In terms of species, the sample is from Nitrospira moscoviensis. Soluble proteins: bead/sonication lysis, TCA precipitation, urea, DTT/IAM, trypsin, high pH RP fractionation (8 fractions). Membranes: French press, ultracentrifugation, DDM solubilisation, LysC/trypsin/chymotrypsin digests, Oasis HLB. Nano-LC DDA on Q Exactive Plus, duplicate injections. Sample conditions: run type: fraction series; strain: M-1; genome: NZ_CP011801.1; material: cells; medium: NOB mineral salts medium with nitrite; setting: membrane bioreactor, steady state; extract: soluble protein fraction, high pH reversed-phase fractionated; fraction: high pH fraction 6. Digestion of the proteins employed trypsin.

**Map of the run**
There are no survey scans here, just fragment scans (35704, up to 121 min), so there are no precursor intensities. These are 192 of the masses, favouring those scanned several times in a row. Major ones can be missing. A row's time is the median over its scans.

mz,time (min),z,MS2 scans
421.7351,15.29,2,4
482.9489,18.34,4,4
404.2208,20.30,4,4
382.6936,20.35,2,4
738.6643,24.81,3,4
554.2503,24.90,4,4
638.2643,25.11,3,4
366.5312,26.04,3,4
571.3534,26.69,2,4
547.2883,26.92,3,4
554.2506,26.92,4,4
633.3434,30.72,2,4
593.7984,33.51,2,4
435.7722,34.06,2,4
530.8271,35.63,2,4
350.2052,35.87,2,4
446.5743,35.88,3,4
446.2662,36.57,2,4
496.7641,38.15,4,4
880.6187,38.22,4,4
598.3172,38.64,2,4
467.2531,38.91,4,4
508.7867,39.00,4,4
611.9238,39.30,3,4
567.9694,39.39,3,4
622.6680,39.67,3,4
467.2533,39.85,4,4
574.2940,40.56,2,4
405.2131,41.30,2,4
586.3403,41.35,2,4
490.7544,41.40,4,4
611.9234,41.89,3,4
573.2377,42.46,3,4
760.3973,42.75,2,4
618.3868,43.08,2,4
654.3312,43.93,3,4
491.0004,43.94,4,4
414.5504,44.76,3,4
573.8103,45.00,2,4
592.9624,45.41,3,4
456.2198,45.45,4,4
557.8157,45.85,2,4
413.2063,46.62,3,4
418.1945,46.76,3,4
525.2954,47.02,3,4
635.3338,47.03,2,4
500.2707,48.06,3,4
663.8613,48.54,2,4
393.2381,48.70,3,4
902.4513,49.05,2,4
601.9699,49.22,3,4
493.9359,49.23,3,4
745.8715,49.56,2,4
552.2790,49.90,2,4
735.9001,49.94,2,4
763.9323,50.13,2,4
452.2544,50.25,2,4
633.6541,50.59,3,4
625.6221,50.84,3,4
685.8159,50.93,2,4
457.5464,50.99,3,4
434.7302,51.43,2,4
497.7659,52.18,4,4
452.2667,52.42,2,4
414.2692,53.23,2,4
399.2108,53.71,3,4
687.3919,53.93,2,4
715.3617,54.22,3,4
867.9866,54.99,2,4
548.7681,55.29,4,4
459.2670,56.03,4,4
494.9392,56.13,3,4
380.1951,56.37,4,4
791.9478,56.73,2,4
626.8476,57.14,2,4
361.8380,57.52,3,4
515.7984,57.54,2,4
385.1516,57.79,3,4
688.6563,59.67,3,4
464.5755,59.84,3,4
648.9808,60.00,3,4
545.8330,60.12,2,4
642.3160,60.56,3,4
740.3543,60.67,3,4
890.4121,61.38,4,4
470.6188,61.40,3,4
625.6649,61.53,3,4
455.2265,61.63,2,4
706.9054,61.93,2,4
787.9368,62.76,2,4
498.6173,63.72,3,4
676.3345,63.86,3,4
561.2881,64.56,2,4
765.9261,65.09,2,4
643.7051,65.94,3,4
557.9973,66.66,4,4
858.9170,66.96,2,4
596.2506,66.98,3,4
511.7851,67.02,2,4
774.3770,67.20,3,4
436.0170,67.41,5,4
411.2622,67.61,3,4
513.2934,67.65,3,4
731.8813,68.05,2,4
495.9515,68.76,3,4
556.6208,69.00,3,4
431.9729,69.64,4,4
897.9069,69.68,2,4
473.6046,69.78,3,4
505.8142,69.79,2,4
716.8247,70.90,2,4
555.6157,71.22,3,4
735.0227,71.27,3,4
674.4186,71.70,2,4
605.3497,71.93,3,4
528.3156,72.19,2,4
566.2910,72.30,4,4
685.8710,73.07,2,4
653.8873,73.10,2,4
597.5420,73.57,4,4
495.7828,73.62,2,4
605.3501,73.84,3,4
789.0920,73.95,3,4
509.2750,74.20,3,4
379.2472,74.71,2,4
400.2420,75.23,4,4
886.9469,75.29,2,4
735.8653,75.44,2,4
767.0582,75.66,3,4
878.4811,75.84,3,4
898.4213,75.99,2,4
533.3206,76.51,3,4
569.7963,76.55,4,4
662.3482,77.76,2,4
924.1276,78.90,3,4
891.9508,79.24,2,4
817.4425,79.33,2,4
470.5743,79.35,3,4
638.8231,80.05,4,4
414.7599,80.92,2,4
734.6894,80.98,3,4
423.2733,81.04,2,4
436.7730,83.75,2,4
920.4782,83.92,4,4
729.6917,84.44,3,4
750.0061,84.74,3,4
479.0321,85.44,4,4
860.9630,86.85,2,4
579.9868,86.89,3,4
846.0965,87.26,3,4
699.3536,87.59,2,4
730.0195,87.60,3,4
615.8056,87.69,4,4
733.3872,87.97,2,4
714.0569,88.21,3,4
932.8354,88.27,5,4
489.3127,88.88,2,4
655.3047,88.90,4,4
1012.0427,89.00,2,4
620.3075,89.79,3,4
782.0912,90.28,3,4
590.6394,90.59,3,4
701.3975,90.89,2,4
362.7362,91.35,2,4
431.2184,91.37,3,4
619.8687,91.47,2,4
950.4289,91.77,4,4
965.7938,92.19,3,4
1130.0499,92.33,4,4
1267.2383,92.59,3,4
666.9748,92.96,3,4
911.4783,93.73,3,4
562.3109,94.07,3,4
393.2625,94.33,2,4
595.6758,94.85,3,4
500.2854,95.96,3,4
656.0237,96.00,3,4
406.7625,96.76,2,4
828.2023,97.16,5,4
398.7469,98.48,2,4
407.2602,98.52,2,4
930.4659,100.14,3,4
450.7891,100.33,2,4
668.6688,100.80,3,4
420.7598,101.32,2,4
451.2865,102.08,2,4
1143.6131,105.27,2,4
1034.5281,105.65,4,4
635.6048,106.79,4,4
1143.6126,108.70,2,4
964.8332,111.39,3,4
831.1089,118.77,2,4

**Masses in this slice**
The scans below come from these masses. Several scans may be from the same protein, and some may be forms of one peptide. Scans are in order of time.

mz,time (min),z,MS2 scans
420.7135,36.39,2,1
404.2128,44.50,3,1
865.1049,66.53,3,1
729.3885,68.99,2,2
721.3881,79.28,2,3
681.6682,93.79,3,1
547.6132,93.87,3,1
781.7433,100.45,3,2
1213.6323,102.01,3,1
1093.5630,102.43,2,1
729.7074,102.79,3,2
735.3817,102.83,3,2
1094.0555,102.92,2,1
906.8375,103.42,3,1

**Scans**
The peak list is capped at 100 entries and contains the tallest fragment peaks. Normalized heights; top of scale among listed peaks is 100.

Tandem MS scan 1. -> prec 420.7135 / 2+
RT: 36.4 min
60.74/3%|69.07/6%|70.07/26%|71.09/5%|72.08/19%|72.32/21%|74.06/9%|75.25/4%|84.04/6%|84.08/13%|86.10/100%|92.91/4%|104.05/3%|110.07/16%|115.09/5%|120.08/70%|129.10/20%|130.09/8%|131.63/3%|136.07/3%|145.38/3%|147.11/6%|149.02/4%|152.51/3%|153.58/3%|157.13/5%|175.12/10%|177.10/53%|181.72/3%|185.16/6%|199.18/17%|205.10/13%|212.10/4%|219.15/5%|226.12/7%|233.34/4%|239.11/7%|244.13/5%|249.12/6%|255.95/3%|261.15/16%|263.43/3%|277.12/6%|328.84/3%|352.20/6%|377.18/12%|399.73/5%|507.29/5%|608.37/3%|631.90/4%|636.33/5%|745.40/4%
Proposed peptides: {"GFEFVNK": "fairly high, 95%"}
Fragment matches: [(147.11, "y1 +K"), (261.15, "y2 +N"), (507.29, "y4 +FV"), (636.33, "y5 +E"), (205.10, "b2 +GF"), (129.10, "y1-H2O"), (130.09, "y1-NH3"), (244.13, "y2-NH3"), (177.10, "a2"), (72.08, "immonium V"), (84.04, "immonium E-H2O"), (84.08, "immonium K-NH3"), (120.08, "immonium F")]

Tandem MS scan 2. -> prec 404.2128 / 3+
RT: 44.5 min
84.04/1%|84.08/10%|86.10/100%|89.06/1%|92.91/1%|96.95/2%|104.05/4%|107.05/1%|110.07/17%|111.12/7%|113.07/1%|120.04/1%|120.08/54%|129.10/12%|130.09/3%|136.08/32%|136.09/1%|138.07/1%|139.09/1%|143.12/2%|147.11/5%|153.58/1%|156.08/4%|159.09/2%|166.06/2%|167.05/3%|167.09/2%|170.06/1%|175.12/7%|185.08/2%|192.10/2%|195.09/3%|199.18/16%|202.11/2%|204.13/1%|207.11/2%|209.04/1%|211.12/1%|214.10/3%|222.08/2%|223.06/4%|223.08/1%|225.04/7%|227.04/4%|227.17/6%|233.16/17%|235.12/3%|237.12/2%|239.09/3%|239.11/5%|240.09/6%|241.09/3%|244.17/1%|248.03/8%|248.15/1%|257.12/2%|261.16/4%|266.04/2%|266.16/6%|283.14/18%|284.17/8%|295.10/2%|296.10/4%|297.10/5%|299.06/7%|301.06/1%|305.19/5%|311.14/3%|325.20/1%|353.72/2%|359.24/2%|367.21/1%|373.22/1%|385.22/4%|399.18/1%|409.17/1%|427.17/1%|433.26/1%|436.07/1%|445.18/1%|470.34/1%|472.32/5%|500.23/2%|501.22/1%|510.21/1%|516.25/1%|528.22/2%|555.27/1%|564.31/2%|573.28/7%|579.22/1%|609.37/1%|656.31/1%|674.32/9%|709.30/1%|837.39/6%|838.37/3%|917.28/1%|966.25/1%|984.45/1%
Proposed peptides: {"ILFYTGMTHK": "high, 99%"}
Fragment matches: [(147.11, "y1 +K"), (284.17, "y2 +H"), (385.22, "y3 +T"), (573.28, "y5 +GM"), (674.32, "y6 +T"), (837.39, "y7 +Y"), (984.45, "y8 +F"), (227.17, "b2 +IL"), (129.10, "y1-H2O"), (130.09, "y1-NH3"), (266.16, "y2-H2O"), (367.21, "y3-H2O"), (555.27, "y5-H2O"), (656.31, "y6-H2O"), (199.18, "a2"), (211.12, "int. TH-CO"), (233.16, "int. LF-CO"), (239.11, "int. TH"), (261.16, "int. LF"), (283.14, "int. FY-CO"), (311.14, "int. FY"), (427.17, "int. GMTH"), (84.08, "immonium K-NH3"), (86.10, "immonium L/I"), (104.05, "immonium M"), (110.07, "immonium H"), (120.08, "immonium F"), (136.08, "immonium Y")]

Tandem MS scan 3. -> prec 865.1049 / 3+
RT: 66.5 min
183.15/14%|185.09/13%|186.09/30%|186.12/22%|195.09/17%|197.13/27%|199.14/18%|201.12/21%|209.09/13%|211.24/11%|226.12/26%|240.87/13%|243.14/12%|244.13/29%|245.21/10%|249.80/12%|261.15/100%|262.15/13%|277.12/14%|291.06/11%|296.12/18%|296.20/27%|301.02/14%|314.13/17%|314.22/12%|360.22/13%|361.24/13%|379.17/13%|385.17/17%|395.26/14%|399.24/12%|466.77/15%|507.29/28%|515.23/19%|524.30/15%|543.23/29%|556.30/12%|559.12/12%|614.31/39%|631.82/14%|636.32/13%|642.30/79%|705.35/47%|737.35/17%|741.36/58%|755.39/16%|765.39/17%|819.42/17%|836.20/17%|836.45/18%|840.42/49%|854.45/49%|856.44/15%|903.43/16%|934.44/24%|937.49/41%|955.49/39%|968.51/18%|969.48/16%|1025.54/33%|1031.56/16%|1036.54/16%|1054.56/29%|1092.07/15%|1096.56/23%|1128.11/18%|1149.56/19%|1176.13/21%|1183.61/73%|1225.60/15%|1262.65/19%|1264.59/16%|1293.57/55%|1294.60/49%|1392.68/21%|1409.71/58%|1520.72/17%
Proposed peptides: {"GQYGHVVLTVEPSEAGKGFEFVNK at M+1": "high, 99%"}
Fragment matches: [(261.15, "y2 +NK"), (360.22, "y3 +V"), (507.29, "y4 +F"), (636.32, "y5 +E"), (840.42, "y7 +GF"), (968.51, "y8 +K"), (1025.54, "y9 +G"), (1096.56, "y10 +A"), (1409.71, "y13 +PSE"), (705.35, "y13 2+"), (819.42, "y15 2+ +VE"), (186.09, "b2 +GQ"), (543.23, "b5 +YGH"), (642.30, "b6 +V"), (741.36, "b7 +V"), (854.45, "b8 +L"), (955.49, "b9 +T"), (1054.56, "b10 +V"), (1183.61, "b11 +E"), (243.14, "y2-H2O"), (244.13, "y2-NH3"), (765.39, "y6-H2O"), (1392.68, "y13-NH3"), (1520.72, "y14-H2O"), (836.45, "b8-H2O"), (937.49, "b9-H2O"), (1036.54, "b10-H2O"), (1262.65, "b12-H2O"), (631.82, "b12-H2O 2+"), (515.23, "a5"), (185.09, "int. PS"), (186.12, "int. GK"), (195.09, "int. GH"), (199.14, "int. VV"), (201.12, "int. TV"), (277.12, "int. FE"), (296.12, "int. EPS-H2O"), (314.13, "int. EPS"), (385.17, "int. PSEA")]

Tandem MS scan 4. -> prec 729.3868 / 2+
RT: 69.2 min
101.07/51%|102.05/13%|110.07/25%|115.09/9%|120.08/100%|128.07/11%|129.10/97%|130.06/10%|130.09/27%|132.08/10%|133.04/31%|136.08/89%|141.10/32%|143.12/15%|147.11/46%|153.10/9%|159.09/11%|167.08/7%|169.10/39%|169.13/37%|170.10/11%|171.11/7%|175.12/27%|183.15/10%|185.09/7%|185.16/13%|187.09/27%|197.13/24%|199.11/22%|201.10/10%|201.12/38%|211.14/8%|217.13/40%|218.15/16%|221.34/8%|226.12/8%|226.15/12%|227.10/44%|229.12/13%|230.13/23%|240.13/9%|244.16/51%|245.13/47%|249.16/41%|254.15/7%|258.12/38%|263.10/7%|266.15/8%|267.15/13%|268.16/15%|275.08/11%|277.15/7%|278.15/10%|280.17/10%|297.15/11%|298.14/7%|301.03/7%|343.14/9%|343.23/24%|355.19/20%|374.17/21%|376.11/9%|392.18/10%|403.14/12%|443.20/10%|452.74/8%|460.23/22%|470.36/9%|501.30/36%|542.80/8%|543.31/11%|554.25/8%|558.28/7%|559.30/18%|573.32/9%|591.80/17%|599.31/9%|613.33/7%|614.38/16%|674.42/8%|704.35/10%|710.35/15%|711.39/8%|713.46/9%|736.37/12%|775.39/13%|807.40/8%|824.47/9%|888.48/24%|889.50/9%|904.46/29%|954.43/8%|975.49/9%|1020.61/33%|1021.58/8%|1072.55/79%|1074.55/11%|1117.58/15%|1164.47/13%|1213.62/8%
Proposed peptides: {"FPEPVIAM(ox)AIEPK": "high, 99%"}
Fragment matches: [(147.11, "y1 +K"), (244.16, "y2 +P"), (704.35, "y6"), (775.39, "y7 +A"), (888.48, "y8 +I"), (542.80, "y10 2+ +PV"), (245.13, "b2 +FP"), (374.17, "b3 +E"), (129.10, "y1-H2O"), (130.09, "y1-NH3"), (226.15, "y2-H2O"), (355.19, "y3-H2O"), (1020.61, "y10-CH4SO"), (217.13, "a2"), (102.05, "immonium E"), (120.08, "immonium F")]
Likely interfering peptide: AWQPAPAYLPGMR/2 at m/z 729.37, with y1 175.12, b2 258.12, y4 460.23, y6 736.37, y8 904.46, y10 1072.55

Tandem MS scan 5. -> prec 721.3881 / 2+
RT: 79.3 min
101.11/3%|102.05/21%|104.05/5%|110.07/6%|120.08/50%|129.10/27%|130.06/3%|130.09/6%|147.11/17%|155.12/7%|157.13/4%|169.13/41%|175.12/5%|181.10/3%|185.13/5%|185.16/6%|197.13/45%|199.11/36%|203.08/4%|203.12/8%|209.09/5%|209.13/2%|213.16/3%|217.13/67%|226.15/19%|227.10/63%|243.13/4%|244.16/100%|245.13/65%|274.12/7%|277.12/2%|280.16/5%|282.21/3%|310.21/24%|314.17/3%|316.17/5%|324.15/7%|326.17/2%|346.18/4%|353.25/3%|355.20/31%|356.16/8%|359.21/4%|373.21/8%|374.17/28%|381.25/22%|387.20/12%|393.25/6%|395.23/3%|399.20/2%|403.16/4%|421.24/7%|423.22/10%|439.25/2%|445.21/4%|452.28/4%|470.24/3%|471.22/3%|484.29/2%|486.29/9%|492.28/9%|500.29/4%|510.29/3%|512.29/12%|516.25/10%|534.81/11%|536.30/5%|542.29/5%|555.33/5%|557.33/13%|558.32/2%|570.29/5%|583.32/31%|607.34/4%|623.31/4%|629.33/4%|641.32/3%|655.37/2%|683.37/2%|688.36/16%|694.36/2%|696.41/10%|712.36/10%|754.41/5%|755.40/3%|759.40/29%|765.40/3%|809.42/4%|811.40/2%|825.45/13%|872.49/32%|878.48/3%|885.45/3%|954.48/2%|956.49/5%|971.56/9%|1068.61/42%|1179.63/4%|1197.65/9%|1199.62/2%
Against scan 4, the neutral mass is about 16.00 Da lighter. Recurring here: scan 4's b2, b3, y1 and y2. Shifted by that mass, divided by the ion's charge: that scan's y6 to 688.36, y7 to 759.40, y8 to 872.49, y10 2+ to 534.81.
Proposed peptides: {"FPEPVIAMAIEPK": "high, 99%"}
Fragment matches: [(147.11, "y1 +K"), (244.16, "y2 +P"), (373.21, "y3 +E"), (486.29, "y4 +I"), (557.33, "y5 +A"), (688.36, "y6 +M"), (759.40, "y7 +A"), (872.49, "y8 +I"), (971.56, "y9 +V"), (1068.61, "y10 +P"), (534.81, "y10 2+"), (1197.65, "y11 +E"), (245.13, "b2 +FP"), (374.17, "b3 +E"), (471.22, "b4 +P"), (570.29, "b5 +V"), (683.37, "b6 +I"), (754.41, "b7 +A"), (885.45, "b8 +M"), (956.49, "b9 +A"), (129.10, "y1-H2O"), (130.09, "y1-NH3"), (226.15, "y2-H2O"), (355.20, "y3-H2O"), (1179.63, "y11-H2O"), (356.16, "b3-H2O"), (217.13, "a2"), (346.18, "a3"), (542.29, "a5"), (655.37, "a6"), (157.13, "int. IA-CO"), (169.13, "int. PV-CO"), (185.13, "int. IA"), (185.16, "int. VI-CO"), (197.13, "int. PV"), (199.11, "int. PE-CO"), (203.08, "int. AM"), (209.09, "int. PE-H2O"), (213.16, "int. VI"), (227.10, "int. PE"), (243.13, "int. IE"), (274.12, "int. AMA"), (310.21, "int. PVI"), (314.17, "int. AIE"), (316.17, "int. IAM"), (324.15, "int. PEP"), (326.17, "int. EPV"), (381.25, "int. PVIA"), (387.20, "int. IAMA"), (423.22, "int. PEPV"), (439.25, "int. EPVI"), (445.21, "int. MAIE"), (512.29, "int. PVIAM"), (536.30, "int. PEPVI"), (583.32, "int. PVIAMA"), (607.34, "int. PEPVIA"), (101.11, "immonium K"), (102.05, "immonium E"), (104.05, "immonium M"), (120.08, "immonium F")]

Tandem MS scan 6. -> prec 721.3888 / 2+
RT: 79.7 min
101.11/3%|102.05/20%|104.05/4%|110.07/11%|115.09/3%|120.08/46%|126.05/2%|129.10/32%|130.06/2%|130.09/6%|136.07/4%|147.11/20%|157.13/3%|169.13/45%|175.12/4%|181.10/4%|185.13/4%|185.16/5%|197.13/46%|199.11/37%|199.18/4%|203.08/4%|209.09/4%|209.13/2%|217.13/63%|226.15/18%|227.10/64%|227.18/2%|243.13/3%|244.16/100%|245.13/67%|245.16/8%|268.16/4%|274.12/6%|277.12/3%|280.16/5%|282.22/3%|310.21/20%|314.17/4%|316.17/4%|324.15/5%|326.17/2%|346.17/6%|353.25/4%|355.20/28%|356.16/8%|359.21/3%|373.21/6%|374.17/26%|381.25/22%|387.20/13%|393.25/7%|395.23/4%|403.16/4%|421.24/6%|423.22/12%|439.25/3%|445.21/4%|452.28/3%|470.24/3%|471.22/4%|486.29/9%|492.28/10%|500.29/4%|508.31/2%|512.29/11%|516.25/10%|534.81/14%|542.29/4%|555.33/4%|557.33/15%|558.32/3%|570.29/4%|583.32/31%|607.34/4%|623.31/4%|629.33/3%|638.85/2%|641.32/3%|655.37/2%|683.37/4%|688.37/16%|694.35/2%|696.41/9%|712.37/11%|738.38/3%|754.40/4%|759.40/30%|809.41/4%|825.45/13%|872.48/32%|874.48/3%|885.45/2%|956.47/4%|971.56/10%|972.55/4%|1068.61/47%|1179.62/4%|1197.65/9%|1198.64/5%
Same precursor as scan 5 and at about the same time. The peaks in common include scan 5's y5, y6, y7, y8, y9, y10, y10 2+ and y11.
Proposed peptides: {"FPEPVIAMAIEPK": "high, 99%"}
Fragment matches: [(147.11, "y1 +K"), (244.16, "y2 +P"), (373.21, "y3 +E"), (486.29, "y4 +I"), (557.33, "y5 +A"), (688.37, "y6 +M"), (759.40, "y7 +A"), (872.48, "y8 +I"), (971.56, "y9 +V"), (1068.61, "y10 +P"), (534.81, "y10 2+"), (1197.65, "y11 +E"), (245.13, "b2 +FP"), (374.17, "b3 +E"), (471.22, "b4 +P"), (570.29, "b5 +V"), (683.37, "b6 +I"), (754.40, "b7 +A"), (885.45, "b8 +M"), (956.47, "b9 +A"), (129.10, "y1-H2O"), (130.09, "y1-NH3"), (226.15, "y2-H2O"), (355.20, "y3-H2O"), (1179.62, "y11-H2O"), (638.85, "y12-H2O 2+"), (356.16, "b3-H2O"), (217.13, "a2"), (346.17, "a3"), (157.13, "int. IA-CO"), (169.13, "int. PV-CO"), (185.13, "int. IA"), (197.13, "int. PV"), (199.11, "int. PE-CO"), (203.08, "int. AM"), (209.09, "int. PE-H2O"), (227.10, "int. PE"), (243.13, "int. IE"), (274.12, "int. AMA"), (310.21, "int. PVI"), (314.17, "int. AIE"), (316.17, "int. IAM"), (324.15, "int. PEP"), (326.17, "int. EPV"), (381.25, "int. PVIA"), (387.20, "int. IAMA"), (423.22, "int. PEPV"), (439.25, "int. EPVI"), (445.21, "int. MAIE"), (512.29, "int. PVIAM"), (583.32, "int. PVIAMA"), (607.34, "int. PEPVIA"), (101.11, "immonium K"), (102.05, "immonium E"), (104.05, "immonium M"), (120.08, "immonium F")]

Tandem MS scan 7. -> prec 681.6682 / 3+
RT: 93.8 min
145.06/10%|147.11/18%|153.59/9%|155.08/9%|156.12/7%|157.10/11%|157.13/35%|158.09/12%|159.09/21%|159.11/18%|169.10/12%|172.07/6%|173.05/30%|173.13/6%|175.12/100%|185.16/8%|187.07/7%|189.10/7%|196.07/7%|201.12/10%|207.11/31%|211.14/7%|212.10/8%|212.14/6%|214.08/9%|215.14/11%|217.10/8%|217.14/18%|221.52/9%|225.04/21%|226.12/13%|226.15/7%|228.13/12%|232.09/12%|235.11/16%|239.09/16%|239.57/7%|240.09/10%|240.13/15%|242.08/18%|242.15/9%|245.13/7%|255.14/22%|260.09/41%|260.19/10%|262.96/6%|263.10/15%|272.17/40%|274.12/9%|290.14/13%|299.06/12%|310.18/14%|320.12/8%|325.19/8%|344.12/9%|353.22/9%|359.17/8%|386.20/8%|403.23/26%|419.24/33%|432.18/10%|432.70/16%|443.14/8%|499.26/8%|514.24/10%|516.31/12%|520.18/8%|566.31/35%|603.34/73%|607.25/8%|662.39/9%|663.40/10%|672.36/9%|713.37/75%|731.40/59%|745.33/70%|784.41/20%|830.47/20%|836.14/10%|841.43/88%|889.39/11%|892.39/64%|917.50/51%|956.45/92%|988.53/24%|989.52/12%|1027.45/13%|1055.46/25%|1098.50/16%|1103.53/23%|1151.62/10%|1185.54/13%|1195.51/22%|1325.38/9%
Proposed peptides: {"MDRVGADFYASVQSIIDR": "high, 99%"}
Fragment matches: [(175.12, "y1 +R"), (290.14, "y2 +D"), (403.23, "y3 +I"), (516.31, "y4 +I"), (603.34, "y5 +S"), (731.40, "y6 +Q"), (830.47, "y7 +V"), (917.50, "y8 +S"), (988.53, "y9 +A"), (745.33, "b7"), (892.39, "b8 +F"), (1055.46, "b9 +Y"), (158.09, "y1-NH3"), (386.20, "y3-NH3"), (1195.51, "b11-H2O"), (228.13, "int. VGA")]
Likely interfering peptide: DGSFDGAFFFPR/2 at m/z 681.81, with b2 173.05, b3 260.09, y2 272.17, y3 419.24, y4 566.31, y5 713.37, y6 784.41, y7 841.43, y8 956.45, y9 1103.53

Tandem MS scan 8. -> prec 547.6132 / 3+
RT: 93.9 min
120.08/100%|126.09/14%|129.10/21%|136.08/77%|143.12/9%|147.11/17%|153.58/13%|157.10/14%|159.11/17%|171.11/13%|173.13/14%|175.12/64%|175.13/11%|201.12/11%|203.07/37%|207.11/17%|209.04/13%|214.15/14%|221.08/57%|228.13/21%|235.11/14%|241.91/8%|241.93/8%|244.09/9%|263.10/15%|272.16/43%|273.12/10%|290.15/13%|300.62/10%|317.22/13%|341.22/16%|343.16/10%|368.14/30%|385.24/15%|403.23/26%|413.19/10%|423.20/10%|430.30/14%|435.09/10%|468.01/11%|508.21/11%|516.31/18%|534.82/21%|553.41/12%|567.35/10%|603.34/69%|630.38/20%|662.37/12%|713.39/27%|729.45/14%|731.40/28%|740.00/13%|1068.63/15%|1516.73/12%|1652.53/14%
Relative to scan 7, the neutral mass is about 402.16 Da lighter. Recurring here: scan 7's y1, y2, y3, y4, y5 and y6. Shifted by that mass: that scan's b7 to 343.16 (b4 here).
Proposed peptides: {"VGADFYASVQSIIDR": "high, 99%"}
Fragment matches: [(175.12, "y1 +R"), (290.15, "y2 +D"), (403.23, "y3 +I"), (516.31, "y4 +I"), (603.34, "y5 +S"), (731.40, "y6 +Q"), (157.10, "b2 +VG"), (228.13, "b3 +A"), (343.16, "b4 +D"), (273.12, "y2-NH3"), (713.39, "y6-H2O"), (129.10, "a2"), (173.13, "int. SI-CO"), (201.12, "int. SI"), (207.11, "int. YA-CO"), (235.11, "int. YA"), (244.09, "int. GAD"), (263.10, "int. DF"), (120.08, "immonium F"), (136.08, "immonium Y")]

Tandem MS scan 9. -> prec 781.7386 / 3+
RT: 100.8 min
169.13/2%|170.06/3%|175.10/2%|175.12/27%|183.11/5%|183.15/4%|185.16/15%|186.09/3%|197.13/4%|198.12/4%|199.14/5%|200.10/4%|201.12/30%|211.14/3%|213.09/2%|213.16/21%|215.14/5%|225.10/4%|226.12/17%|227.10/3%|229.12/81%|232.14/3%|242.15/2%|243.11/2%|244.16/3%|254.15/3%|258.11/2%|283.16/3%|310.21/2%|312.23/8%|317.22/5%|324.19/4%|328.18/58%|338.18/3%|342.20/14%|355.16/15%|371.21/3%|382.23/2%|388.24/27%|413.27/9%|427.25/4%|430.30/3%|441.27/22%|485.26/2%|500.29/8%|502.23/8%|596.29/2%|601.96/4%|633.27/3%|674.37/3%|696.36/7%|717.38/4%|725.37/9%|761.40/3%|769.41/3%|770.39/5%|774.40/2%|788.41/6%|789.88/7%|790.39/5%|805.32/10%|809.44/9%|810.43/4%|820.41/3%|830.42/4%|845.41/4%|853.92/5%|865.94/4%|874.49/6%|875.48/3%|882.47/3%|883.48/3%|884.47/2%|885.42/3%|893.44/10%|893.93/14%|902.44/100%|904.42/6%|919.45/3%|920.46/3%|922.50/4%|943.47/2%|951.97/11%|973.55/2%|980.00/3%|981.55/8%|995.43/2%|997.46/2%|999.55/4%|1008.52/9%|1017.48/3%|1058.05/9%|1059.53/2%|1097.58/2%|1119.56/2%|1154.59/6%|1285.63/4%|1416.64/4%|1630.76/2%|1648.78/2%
Proposed peptides: {"VEVLVPQEFMGDVIGNLN(deam)GRR": "fairly high, 85%", "VEVLVPQEFMGDVIGN(deam)LNGRR": "very low, 10%"}
The site of the modification is ambiguous.
Fragment matches under the best match: [(175.12, "y1 +R"), (388.24, "y3 +GR"), (500.29, "y9 2+"), (725.37, "y13 2+"), (789.88, "y14 2+ +E"), (853.92, "y15 2+ +Q"), (902.44, "y16 2+ +P"), (951.97, "y17 2+ +V"), (1008.52, "y18 2+ +L"), (1058.05, "y19 2+ +V"), (229.12, "b2 +VE"), (328.18, "b3 +V"), (441.27, "b4 +L"), (371.21, "y3-NH3"), (485.26, "y4-H2O"), (770.39, "y7-NH3"), (883.48, "y8-NH3"), (1285.63, "y12-NH3"), (893.44, "y16-H2O 2+"), (893.93, "y16-NH3 2+"), (943.47, "y17-NH3 2+"), (1154.59, "b10-H2O"), (201.12, "a2"), (413.27, "a4"), (169.13, "int. VP-CO"), (185.16, "int. VL-CO"), (197.13, "int. VP"), (198.12, "int. PQ-CO"), (213.16, "int. VL"), (226.12, "int. PQ"), (258.11, "int. QE"), (310.21, "int. LVP"), (312.23, "int. VLV"), (324.19, "int. EVL-H2O"), (342.20, "int. EVL"), (355.16, "int. PQE"), (502.23, "int. PQEF"), (633.27, "int. PQEFM")]

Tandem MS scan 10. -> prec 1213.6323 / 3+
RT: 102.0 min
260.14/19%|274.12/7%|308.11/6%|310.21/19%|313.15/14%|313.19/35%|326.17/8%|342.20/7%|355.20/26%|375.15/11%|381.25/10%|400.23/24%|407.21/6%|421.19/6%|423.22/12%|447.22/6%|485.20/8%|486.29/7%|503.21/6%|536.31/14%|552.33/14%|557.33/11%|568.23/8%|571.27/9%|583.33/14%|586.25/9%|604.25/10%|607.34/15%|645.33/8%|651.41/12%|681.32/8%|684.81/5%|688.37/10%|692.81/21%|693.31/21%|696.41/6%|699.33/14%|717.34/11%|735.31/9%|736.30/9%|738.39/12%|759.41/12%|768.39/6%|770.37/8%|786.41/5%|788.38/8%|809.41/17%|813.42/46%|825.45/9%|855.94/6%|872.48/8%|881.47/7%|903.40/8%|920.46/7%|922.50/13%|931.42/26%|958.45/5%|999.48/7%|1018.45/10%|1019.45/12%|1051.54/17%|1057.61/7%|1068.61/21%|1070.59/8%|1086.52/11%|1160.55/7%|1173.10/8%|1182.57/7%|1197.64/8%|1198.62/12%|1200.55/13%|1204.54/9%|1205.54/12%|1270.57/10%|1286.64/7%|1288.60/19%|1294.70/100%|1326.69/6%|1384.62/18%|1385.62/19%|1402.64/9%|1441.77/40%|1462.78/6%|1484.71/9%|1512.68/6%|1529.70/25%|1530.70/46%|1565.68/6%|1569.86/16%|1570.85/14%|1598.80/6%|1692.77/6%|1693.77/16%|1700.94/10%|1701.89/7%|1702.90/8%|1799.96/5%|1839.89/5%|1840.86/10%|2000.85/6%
Compared with scan 6, the neutral mass is about 2197.11 Da heavier. The peaks in common include scan 6's y4, y5, y6, y7, y8, y10 and y11.
Proposed peptides: {"GATTGDTLADEKQPVLLEVMKFPEPVIAMAIEPK": "high, 99%"}
Fragment matches: [(486.29, "y4"), (557.33, "y5 +A"), (688.37, "y6 +M"), (759.41, "y7 +A"), (872.48, "y8 +I"), (1068.61, "y10 +PV"), (1197.64, "y11 +E"), (1294.70, "y12 +P"), (1441.77, "y13 +F"), (1569.86, "y14 +K"), (1700.94, "y15 +M"), (1799.96, "y16 +V"), (503.21, "b6"), (604.25, "b7 +T"), (717.34, "b8 +L"), (788.38, "b9 +A"), (903.40, "b10 +D"), (1160.55, "b12 +EK"), (1288.60, "b13 +Q"), (1484.71, "b15 +PV"), (855.94, "b17 2+ +LL"), (920.46, "b18 2+ +E"), (1173.10, "b22 2+"), (355.20, "y3-H2O"), (313.15, "b4-H2O"), (485.20, "b6-H2O"), (586.25, "b7-H2O"), (699.33, "b8-H2O"), (770.37, "b9-H2O"), (1270.57, "b13-H2O"), (684.81, "b14-NH3 2+"), (274.12, "int. AMA"), (310.21, "int. PVL"), (326.17, "int. EPV"), (342.20, "int. LEV"), (375.15, "int. TTGD"), (381.25, "int. PVIA"), (407.21, "int. MKF"), (423.22, "int. PEPV"), (536.31, "int. PEPVI"), (552.33, "int. PVLLE"), (583.33, "int. PVIAMA"), (607.34, "int. PEPVIA"), (651.41, "int. PVLLEV")]
Likely interfering peptide: NVVLC(cam)FYPLDWSPVC(cam)QGENK/2 at m/z 1213.06, with b3 313.19, y4 447.22, y6 735.31, y8 931.42, y10 1204.54, y13 1529.70

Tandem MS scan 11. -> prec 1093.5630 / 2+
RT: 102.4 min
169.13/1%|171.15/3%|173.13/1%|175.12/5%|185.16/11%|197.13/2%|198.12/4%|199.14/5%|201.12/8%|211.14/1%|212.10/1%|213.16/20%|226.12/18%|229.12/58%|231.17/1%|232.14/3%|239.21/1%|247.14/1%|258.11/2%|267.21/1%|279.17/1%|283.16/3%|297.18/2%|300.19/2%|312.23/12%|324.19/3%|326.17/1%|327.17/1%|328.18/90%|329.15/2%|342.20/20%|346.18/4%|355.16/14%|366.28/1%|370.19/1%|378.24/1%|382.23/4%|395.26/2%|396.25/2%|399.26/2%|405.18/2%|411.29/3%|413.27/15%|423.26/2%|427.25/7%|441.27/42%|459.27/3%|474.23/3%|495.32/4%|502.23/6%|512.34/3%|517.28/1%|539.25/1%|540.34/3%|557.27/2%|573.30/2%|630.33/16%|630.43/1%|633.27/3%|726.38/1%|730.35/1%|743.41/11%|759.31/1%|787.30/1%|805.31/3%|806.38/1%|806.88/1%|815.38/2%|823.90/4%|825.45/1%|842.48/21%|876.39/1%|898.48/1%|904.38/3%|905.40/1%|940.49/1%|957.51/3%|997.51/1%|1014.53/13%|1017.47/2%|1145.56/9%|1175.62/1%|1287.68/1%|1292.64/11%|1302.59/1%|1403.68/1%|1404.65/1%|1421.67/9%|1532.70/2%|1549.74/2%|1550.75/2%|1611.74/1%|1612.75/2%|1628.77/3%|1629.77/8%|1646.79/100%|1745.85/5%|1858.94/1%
Relative to scan 9, the neutral mass is about 157.08 Da lighter. The peaks in common include scan 9's b2, b3, b4 and y1. Moved by the same mass, divided by the ion's charge: that scan's y16 2+ to 823.90 (y15 2+ here).
Proposed peptides: {"VEVLVPQEFMGDVIGNLNGR": "high, 99%"}
Fragment matches: [(175.12, "y1 +R"), (232.14, "y2 +G"), (346.18, "y3 +N"), (459.27, "y4 +L"), (573.30, "y5 +N"), (630.33, "y6 +G"), (743.41, "y7 +I"), (842.48, "y8 +V"), (957.51, "y9 +D"), (1014.53, "y10 +G"), (1145.56, "y11 +M"), (1292.64, "y12 +F"), (1421.67, "y13 +E"), (1549.74, "y14 +Q"), (1646.79, "y15 +P"), (823.90, "y15 2+"), (1745.85, "y16 +V"), (1858.94, "y17 +L"), (229.12, "b2 +VE"), (328.18, "b3 +V"), (441.27, "b4 +L"), (540.34, "b5 +V"), (329.15, "y3-NH3"), (726.38, "y7-NH3"), (825.45, "y8-NH3"), (940.49, "y9-NH3"), (1404.65, "y13-NH3"), (1532.70, "y14-NH3"), (1628.77, "y15-H2O"), (1629.77, "y15-NH3"), (815.38, "y15-NH3 2+"), (423.26, "b4-H2O"), (201.12, "a2"), (300.19, "a3"), (413.27, "a4"), (512.34, "a5"), (169.13, "int. VP-CO"), (185.16, "int. VL-CO"), (197.13, "int. VP"), (198.12, "int. PQ-CO"), (213.16, "int. VL"), (226.12, "int. PQ"), (258.11, "int. QE"), (312.23, "int. VLV"), (324.19, "int. EVL-H2O"), (342.20, "int. EVL"), (355.16, "int. PQE"), (405.18, "int. QEF"), (502.23, "int. PQEF")]

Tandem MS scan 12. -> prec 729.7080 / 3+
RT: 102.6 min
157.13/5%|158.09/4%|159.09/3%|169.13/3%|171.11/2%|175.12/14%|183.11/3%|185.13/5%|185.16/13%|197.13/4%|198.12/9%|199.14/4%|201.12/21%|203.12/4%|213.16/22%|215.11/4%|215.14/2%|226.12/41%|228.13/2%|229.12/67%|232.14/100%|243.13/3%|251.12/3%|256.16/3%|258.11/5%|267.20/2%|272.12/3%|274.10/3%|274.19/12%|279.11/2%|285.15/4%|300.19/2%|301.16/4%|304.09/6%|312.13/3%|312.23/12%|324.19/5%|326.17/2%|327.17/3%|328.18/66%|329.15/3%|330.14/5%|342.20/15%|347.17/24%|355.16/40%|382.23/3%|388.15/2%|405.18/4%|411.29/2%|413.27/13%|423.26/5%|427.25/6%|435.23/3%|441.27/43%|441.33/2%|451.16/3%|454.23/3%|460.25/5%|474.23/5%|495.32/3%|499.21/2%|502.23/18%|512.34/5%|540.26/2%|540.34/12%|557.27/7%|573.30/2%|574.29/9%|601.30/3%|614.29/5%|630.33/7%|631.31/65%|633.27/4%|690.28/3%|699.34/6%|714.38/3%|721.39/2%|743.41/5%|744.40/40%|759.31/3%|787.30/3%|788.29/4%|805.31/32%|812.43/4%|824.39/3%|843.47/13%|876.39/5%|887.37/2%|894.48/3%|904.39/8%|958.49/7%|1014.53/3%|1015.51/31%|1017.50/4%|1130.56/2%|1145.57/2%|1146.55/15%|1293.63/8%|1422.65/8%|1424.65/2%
Compared with scan 11, the neutral mass is about 0.99 Da heavier. Shared peaks include that scan's b2, b3, b4, b5, y1 and y2. Moved by the same mass: that scan's y3 to 347.17, y4 to 460.25, y5 to 574.29, y6 to 631.31, y7 to 744.40.
Proposed peptides: {"VEVLVPQEFMGDVIGNLN(deam)GR": "high, 99%"}
Fragment matches: [(175.12, "y1 +R"), (232.14, "y2 +G"), (347.17, "y3 +N(deam)"), (460.25, "y4 +L"), (574.29, "y5 +N"), (631.31, "y6 +G"), (744.40, "y7 +I"), (843.47, "y8 +V"), (958.49, "y9 +D"), (1015.51, "y10 +G"), (1146.55, "y11 +M"), (1293.63, "y12 +F"), (1422.65, "y13 +E"), (824.39, "y15 2+ +PQ"), (229.12, "b2 +VE"), (328.18, "b3 +V"), (441.27, "b4 +L"), (540.34, "b5 +V"), (894.48, "b8 +PQE"), (158.09, "y1-NH3"), (215.11, "y2-NH3"), (329.15, "y3-H2O"), (330.14, "y3-NH3"), (557.27, "y5-NH3"), (614.29, "y6-NH3"), (423.26, "b4-H2O"), (201.12, "a2"), (300.19, "a3"), (413.27, "a4"), (512.34, "a5"), (169.13, "int. VP-CO"), (171.11, "int. IG"), (185.16, "int. VL-CO"), (197.13, "int. VP"), (198.12, "int. PQ-CO"), (213.16, "int. VL"), (226.12, "int. PQ"), (228.13, "int. NL"), (251.12, "int. FM-CO"), (258.11, "int. QE"), (272.12, "int. GDV"), (279.11, "int. FM"), (285.15, "int. IGN"), (304.09, "int. MGD"), (312.23, "int. VLV"), (324.19, "int. EVL-H2O"), (342.20, "int. EVL"), (355.16, "int. PQE"), (405.18, "int. QEF"), (451.16, "int. FMGD"), (454.23, "int. VPQE"), (502.23, "int. PQEF"), (633.27, "int. PQEFM")]

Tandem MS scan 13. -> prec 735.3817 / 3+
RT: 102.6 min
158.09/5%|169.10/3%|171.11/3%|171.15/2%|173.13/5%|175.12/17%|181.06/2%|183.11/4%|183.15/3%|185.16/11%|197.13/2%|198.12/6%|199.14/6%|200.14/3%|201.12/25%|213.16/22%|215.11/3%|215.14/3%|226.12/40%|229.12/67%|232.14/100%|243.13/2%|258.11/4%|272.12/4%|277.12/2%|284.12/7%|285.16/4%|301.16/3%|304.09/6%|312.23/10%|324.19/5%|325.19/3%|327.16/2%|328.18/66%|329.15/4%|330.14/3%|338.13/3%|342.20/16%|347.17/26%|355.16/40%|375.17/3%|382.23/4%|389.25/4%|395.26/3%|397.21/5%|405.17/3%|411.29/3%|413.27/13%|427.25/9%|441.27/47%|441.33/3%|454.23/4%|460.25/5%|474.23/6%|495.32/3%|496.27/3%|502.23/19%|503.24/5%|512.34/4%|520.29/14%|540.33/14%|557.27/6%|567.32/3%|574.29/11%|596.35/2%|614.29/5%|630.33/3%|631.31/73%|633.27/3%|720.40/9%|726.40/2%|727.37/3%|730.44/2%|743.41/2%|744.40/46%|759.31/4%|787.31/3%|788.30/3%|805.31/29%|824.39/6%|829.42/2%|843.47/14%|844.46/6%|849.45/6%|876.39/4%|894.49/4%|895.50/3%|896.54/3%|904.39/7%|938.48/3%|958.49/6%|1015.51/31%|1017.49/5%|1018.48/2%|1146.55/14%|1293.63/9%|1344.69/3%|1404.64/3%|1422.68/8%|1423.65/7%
Proposed peptides: {"VEVLVPQEFM(ox)GDVIGNLN(deam)GR at M+1": "low, 55%"}
Fragment matches: [(175.12, "y1 +R"), (232.14, "y2 +G"), (347.17, "y3 +N(deam)"), (460.25, "y4 +L"), (574.29, "y5 +N"), (631.31, "y6 +G"), (744.40, "y7 +I"), (843.47, "y8 +V"), (958.49, "y9 +D"), (1015.51, "y10 +G"), (229.12, "b2 +VE"), (328.18, "b3 +V"), (441.27, "b4 +L"), (540.33, "b5 +V"), (894.49, "b8 +PQE"), (158.09, "y1-NH3"), (215.11, "y2-NH3"), (329.15, "y3-H2O"), (330.14, "y3-NH3"), (557.27, "y5-NH3"), (614.29, "y6-NH3"), (727.37, "y7-NH3"), (201.12, "a2"), (413.27, "a4"), (512.34, "a5"), (171.11, "int. IG"), (185.16, "int. VL-CO"), (197.13, "int. VP"), (198.12, "int. PQ-CO"), (213.16, "int. VL"), (226.12, "int. PQ"), (258.11, "int. QE"), (272.12, "int. GDV"), (277.12, "int. EF"), (285.16, "int. IGN"), (312.23, "int. VLV"), (324.19, "int. EVL-H2O"), (325.19, "int. VPQ"), (342.20, "int. EVL"), (355.16, "int. PQE"), (405.17, "int. QEF"), (454.23, "int. VPQE"), (502.23, "int. PQEF")]

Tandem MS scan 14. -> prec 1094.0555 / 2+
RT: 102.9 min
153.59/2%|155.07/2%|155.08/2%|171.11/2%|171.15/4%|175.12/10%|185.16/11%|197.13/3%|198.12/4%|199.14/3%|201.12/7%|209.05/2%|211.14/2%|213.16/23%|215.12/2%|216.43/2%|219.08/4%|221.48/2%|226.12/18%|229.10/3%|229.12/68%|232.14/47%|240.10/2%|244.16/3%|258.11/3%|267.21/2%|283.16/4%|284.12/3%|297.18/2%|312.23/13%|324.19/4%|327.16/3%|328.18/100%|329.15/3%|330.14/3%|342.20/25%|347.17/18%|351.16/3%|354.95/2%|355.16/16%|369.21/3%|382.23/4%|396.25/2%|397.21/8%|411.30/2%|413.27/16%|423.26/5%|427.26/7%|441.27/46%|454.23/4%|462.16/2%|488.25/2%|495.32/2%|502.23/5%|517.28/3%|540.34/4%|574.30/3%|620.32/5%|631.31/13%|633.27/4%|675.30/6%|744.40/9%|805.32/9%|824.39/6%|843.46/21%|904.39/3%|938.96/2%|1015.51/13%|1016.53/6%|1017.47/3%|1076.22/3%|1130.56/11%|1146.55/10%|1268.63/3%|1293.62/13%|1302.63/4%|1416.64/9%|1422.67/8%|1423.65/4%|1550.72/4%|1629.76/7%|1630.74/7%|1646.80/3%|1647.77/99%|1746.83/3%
The same neutral mass as scan 12, in a different charge state and at about the same time. The peaks in common include scan 12's y6, y7, y8, y10, y11, y12, y13 and y15 2+.
Proposed peptides: {"VEVLVPQEFMGDVIGNLN(deam)GR": "high, 99%"}
Fragment matches: [(175.12, "y1 +R"), (232.14, "y2 +G"), (347.17, "y3 +N(deam)"), (631.31, "y6 +GNL"), (744.40, "y7 +I"), (843.46, "y8 +V"), (1015.51, "y10 +GD"), (1146.55, "y11 +M"), (1293.62, "y12 +F"), (1422.67, "y13 +E"), (1550.72, "y14 +Q"), (1647.77, "y15 +P"), (824.39, "y15 2+"), (1746.83, "y16 +V"), (229.12, "b2 +VE"), (328.18, "b3 +V"), (441.27, "b4 +L"), (540.34, "b5 +V"), (215.12, "y2-NH3"), (329.15, "y3-H2O"), (330.14, "y3-NH3"), (1629.76, "y15-H2O"), (1630.74, "y15-NH3"), (423.26, "b4-H2O"), (201.12, "a2"), (413.27, "a4"), (171.11, "int. IG"), (185.16, "int. VL-CO"), (197.13, "int. VP"), (198.12, "int. PQ-CO"), (213.16, "int. VL"), (226.12, "int. PQ"), (240.10, "int. QE-H2O"), (258.11, "int. QE"), (312.23, "int. VLV"), (324.19, "int. EVL-H2O"), (342.20, "int. EVL"), (355.16, "int. PQE"), (454.23, "int. VPQE"), (502.23, "int. PQEF"), (633.27, "int. PQEFM")]

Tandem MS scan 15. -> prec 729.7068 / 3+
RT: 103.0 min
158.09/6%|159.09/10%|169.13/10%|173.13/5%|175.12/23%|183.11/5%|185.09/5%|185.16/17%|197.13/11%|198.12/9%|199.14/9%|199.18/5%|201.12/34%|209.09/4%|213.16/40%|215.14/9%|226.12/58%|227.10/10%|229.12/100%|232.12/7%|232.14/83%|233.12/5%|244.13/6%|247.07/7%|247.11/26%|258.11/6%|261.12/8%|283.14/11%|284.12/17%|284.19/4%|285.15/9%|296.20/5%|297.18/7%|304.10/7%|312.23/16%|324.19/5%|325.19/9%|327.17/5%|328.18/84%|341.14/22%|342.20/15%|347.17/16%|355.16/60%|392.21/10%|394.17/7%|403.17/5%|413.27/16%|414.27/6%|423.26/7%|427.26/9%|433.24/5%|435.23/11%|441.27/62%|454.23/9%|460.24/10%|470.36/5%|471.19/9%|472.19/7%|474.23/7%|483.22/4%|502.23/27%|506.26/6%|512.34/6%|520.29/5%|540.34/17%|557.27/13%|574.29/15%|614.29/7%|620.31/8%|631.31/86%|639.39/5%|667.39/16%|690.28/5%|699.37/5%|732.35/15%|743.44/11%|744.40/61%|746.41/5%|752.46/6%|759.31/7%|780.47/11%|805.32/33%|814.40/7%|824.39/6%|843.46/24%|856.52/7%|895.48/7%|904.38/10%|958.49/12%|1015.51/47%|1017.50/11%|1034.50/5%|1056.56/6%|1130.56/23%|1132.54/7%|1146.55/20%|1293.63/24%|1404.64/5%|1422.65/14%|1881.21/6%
The same neutral mass as scan 14, in a different charge state and at about the same time. The peaks in common include that scan's y6, y7, y8, y10, y11, y12, y13 and y15 2+.
Proposed peptides: {"VEVLVPQEFMGDVIGNLN(deam)GR": "high, 99%"}
Fragment matches: [(175.12, "y1 +R"), (232.14, "y2 +G"), (347.17, "y3 +N(deam)"), (460.24, "y4 +L"), (574.29, "y5 +N"), (631.31, "y6 +G"), (744.40, "y7 +I"), (843.46, "y8 +V"), (958.49, "y9 +D"), (1015.51, "y10 +G"), (1146.55, "y11 +M"), (1293.63, "y12 +F"), (1422.65, "y13 +E"), (824.39, "y15 2+ +PQ"), (229.12, "b2 +VE"), (328.18, "b3 +V"), (441.27, "b4 +L"), (540.34, "b5 +V"), (158.09, "y1-NH3"), (557.27, "y5-NH3"), (614.29, "y6-NH3"), (1404.64, "y13-H2O"), (423.26, "b4-H2O"), (201.12, "a2"), (413.27, "a4"), (512.34, "a5"), (169.13, "int. VP-CO"), (185.16, "int. VL-CO"), (197.13, "int. VP"), (198.12, "int. PQ-CO"), (213.16, "int. VL"), (226.12, "int. PQ"), (258.11, "int. QE"), (285.15, "int. IGN"), (304.10, "int. MGD"), (312.23, "int. VLV"), (324.19, "int. EVL-H2O"), (325.19, "int. VPQ"), (342.20, "int. EVL"), (355.16, "int. PQE"), (403.17, "int. MGDV"), (454.23, "int. VPQE"), (502.23, "int. PQEF")]

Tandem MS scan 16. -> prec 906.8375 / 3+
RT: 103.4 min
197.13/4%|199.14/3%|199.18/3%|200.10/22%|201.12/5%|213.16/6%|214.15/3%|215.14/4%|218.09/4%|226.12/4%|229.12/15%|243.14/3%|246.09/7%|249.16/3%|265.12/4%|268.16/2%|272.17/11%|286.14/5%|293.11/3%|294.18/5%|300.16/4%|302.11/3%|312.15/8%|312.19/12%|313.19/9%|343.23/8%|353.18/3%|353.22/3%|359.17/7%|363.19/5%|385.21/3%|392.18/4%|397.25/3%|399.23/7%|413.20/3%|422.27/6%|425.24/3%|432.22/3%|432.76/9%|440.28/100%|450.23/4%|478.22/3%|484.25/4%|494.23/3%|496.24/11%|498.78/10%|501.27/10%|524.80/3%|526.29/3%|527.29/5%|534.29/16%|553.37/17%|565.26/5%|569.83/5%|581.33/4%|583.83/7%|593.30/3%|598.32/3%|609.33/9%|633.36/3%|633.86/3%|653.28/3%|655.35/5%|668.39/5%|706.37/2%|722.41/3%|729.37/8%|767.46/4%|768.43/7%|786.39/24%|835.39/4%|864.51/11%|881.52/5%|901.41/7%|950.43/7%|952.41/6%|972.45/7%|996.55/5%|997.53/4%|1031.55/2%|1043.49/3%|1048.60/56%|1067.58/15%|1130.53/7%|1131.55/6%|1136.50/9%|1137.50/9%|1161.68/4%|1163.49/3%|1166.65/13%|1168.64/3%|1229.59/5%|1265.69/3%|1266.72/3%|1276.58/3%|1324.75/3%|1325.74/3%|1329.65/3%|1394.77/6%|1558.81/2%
Proposed peptides: {"NKGVQQLLDAVVEYLPSPVDIPPVK": "high, 99%"}
Fragment matches: [(343.23, "y3 +PVK"), (440.28, "y4 +P"), (553.37, "y5 +I"), (668.39, "y6 +D"), (767.46, "y7 +V"), (864.51, "y8 +P"), (432.76, "y8 2+"), (1048.60, "y10 +PS"), (524.80, "y10 2+"), (1161.68, "y11 +L"), (1324.75, "y12 +Y"), (243.14, "b2 +NK"), (399.23, "b4 +GV"), (527.29, "b5 +Q"), (655.35, "b6 +Q"), (768.43, "b7 +L"), (881.52, "b8 +L"), (996.55, "b9 +D"), (498.78, "b9 2+"), (1067.58, "b10 +A"), (534.29, "b10 2+"), (1166.65, "b11 +V"), (583.83, "b11 2+"), (633.36, "b12 2+ +V"), (1394.77, "b13 +E"), (422.27, "y4-H2O"), (226.12, "b2-NH3"), (272.17, "a3"), (197.13, "int. PV"), (199.14, "int. VV"), (201.12, "int. LD-CO"), (229.12, "int. LD"), (265.12, "int. EY-CO"), (286.14, "int. DAV"), (293.11, "int. EY"), (294.18, "int. PPV"), (300.16, "int. LDA"), (312.15, "int. PVD"), (392.18, "int. VEY"), (425.24, "int. PVDI"), (496.24, "int. PSPVD"), (609.33, "int. PSPVDI"), (633.86, "b12 2+ iso1")]

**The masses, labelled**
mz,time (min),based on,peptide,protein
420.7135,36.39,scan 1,GFEFVNK,fusA
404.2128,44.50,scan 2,ILFYTGMTHK,fusA
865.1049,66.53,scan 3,GQYGHVVLTVEPSEAGKGFEFVNK at M+1,fusA
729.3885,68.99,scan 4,FPEPVIAM(ox)AIEPK,fusA
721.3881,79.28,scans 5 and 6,FPEPVIAMAIEPK,fusA
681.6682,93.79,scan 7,MDRVGADFYASVQSIIDR,fusA
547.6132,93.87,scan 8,VGADFYASVQSIIDR,fusA
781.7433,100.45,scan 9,VEVLVPQEFMGDVIGNLN(deam)GRR (site uncertain),fusA
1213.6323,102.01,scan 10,GATTGDTLADEKQPVLLEVMKFPEPVIAMAIEPK,fusA
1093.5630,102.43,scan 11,VEVLVPQEFMGDVIGNLNGR,fusA
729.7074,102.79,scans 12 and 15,VEVLVPQEFMGDVIGNLN(deam)GR,fusA
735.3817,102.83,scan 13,VEVLVPQEFM(ox)GDVIGNLN(deam)GR at M+1 (uncertain),"fusA, if the peptide is right"
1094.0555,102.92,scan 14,VEVLVPQEFMGDVIGNLN(deam)GR,fusA
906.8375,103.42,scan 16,NKGVQQLLDAVVEYLPSPVDIPPVK,fusA

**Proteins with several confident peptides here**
- Scans 1, 2, 3, 4, 5, 6, 7, 8, 9, 10, 11, 12, 14, 15 and 16: 10 peptides of Elongation factor G (fusA, A0A0K2G9I2). These scans cover residues 30-39, 137-154, 265-289, 382-415, 504-527 and 607-627 of its 693 residues. Scan 13 may belong here too.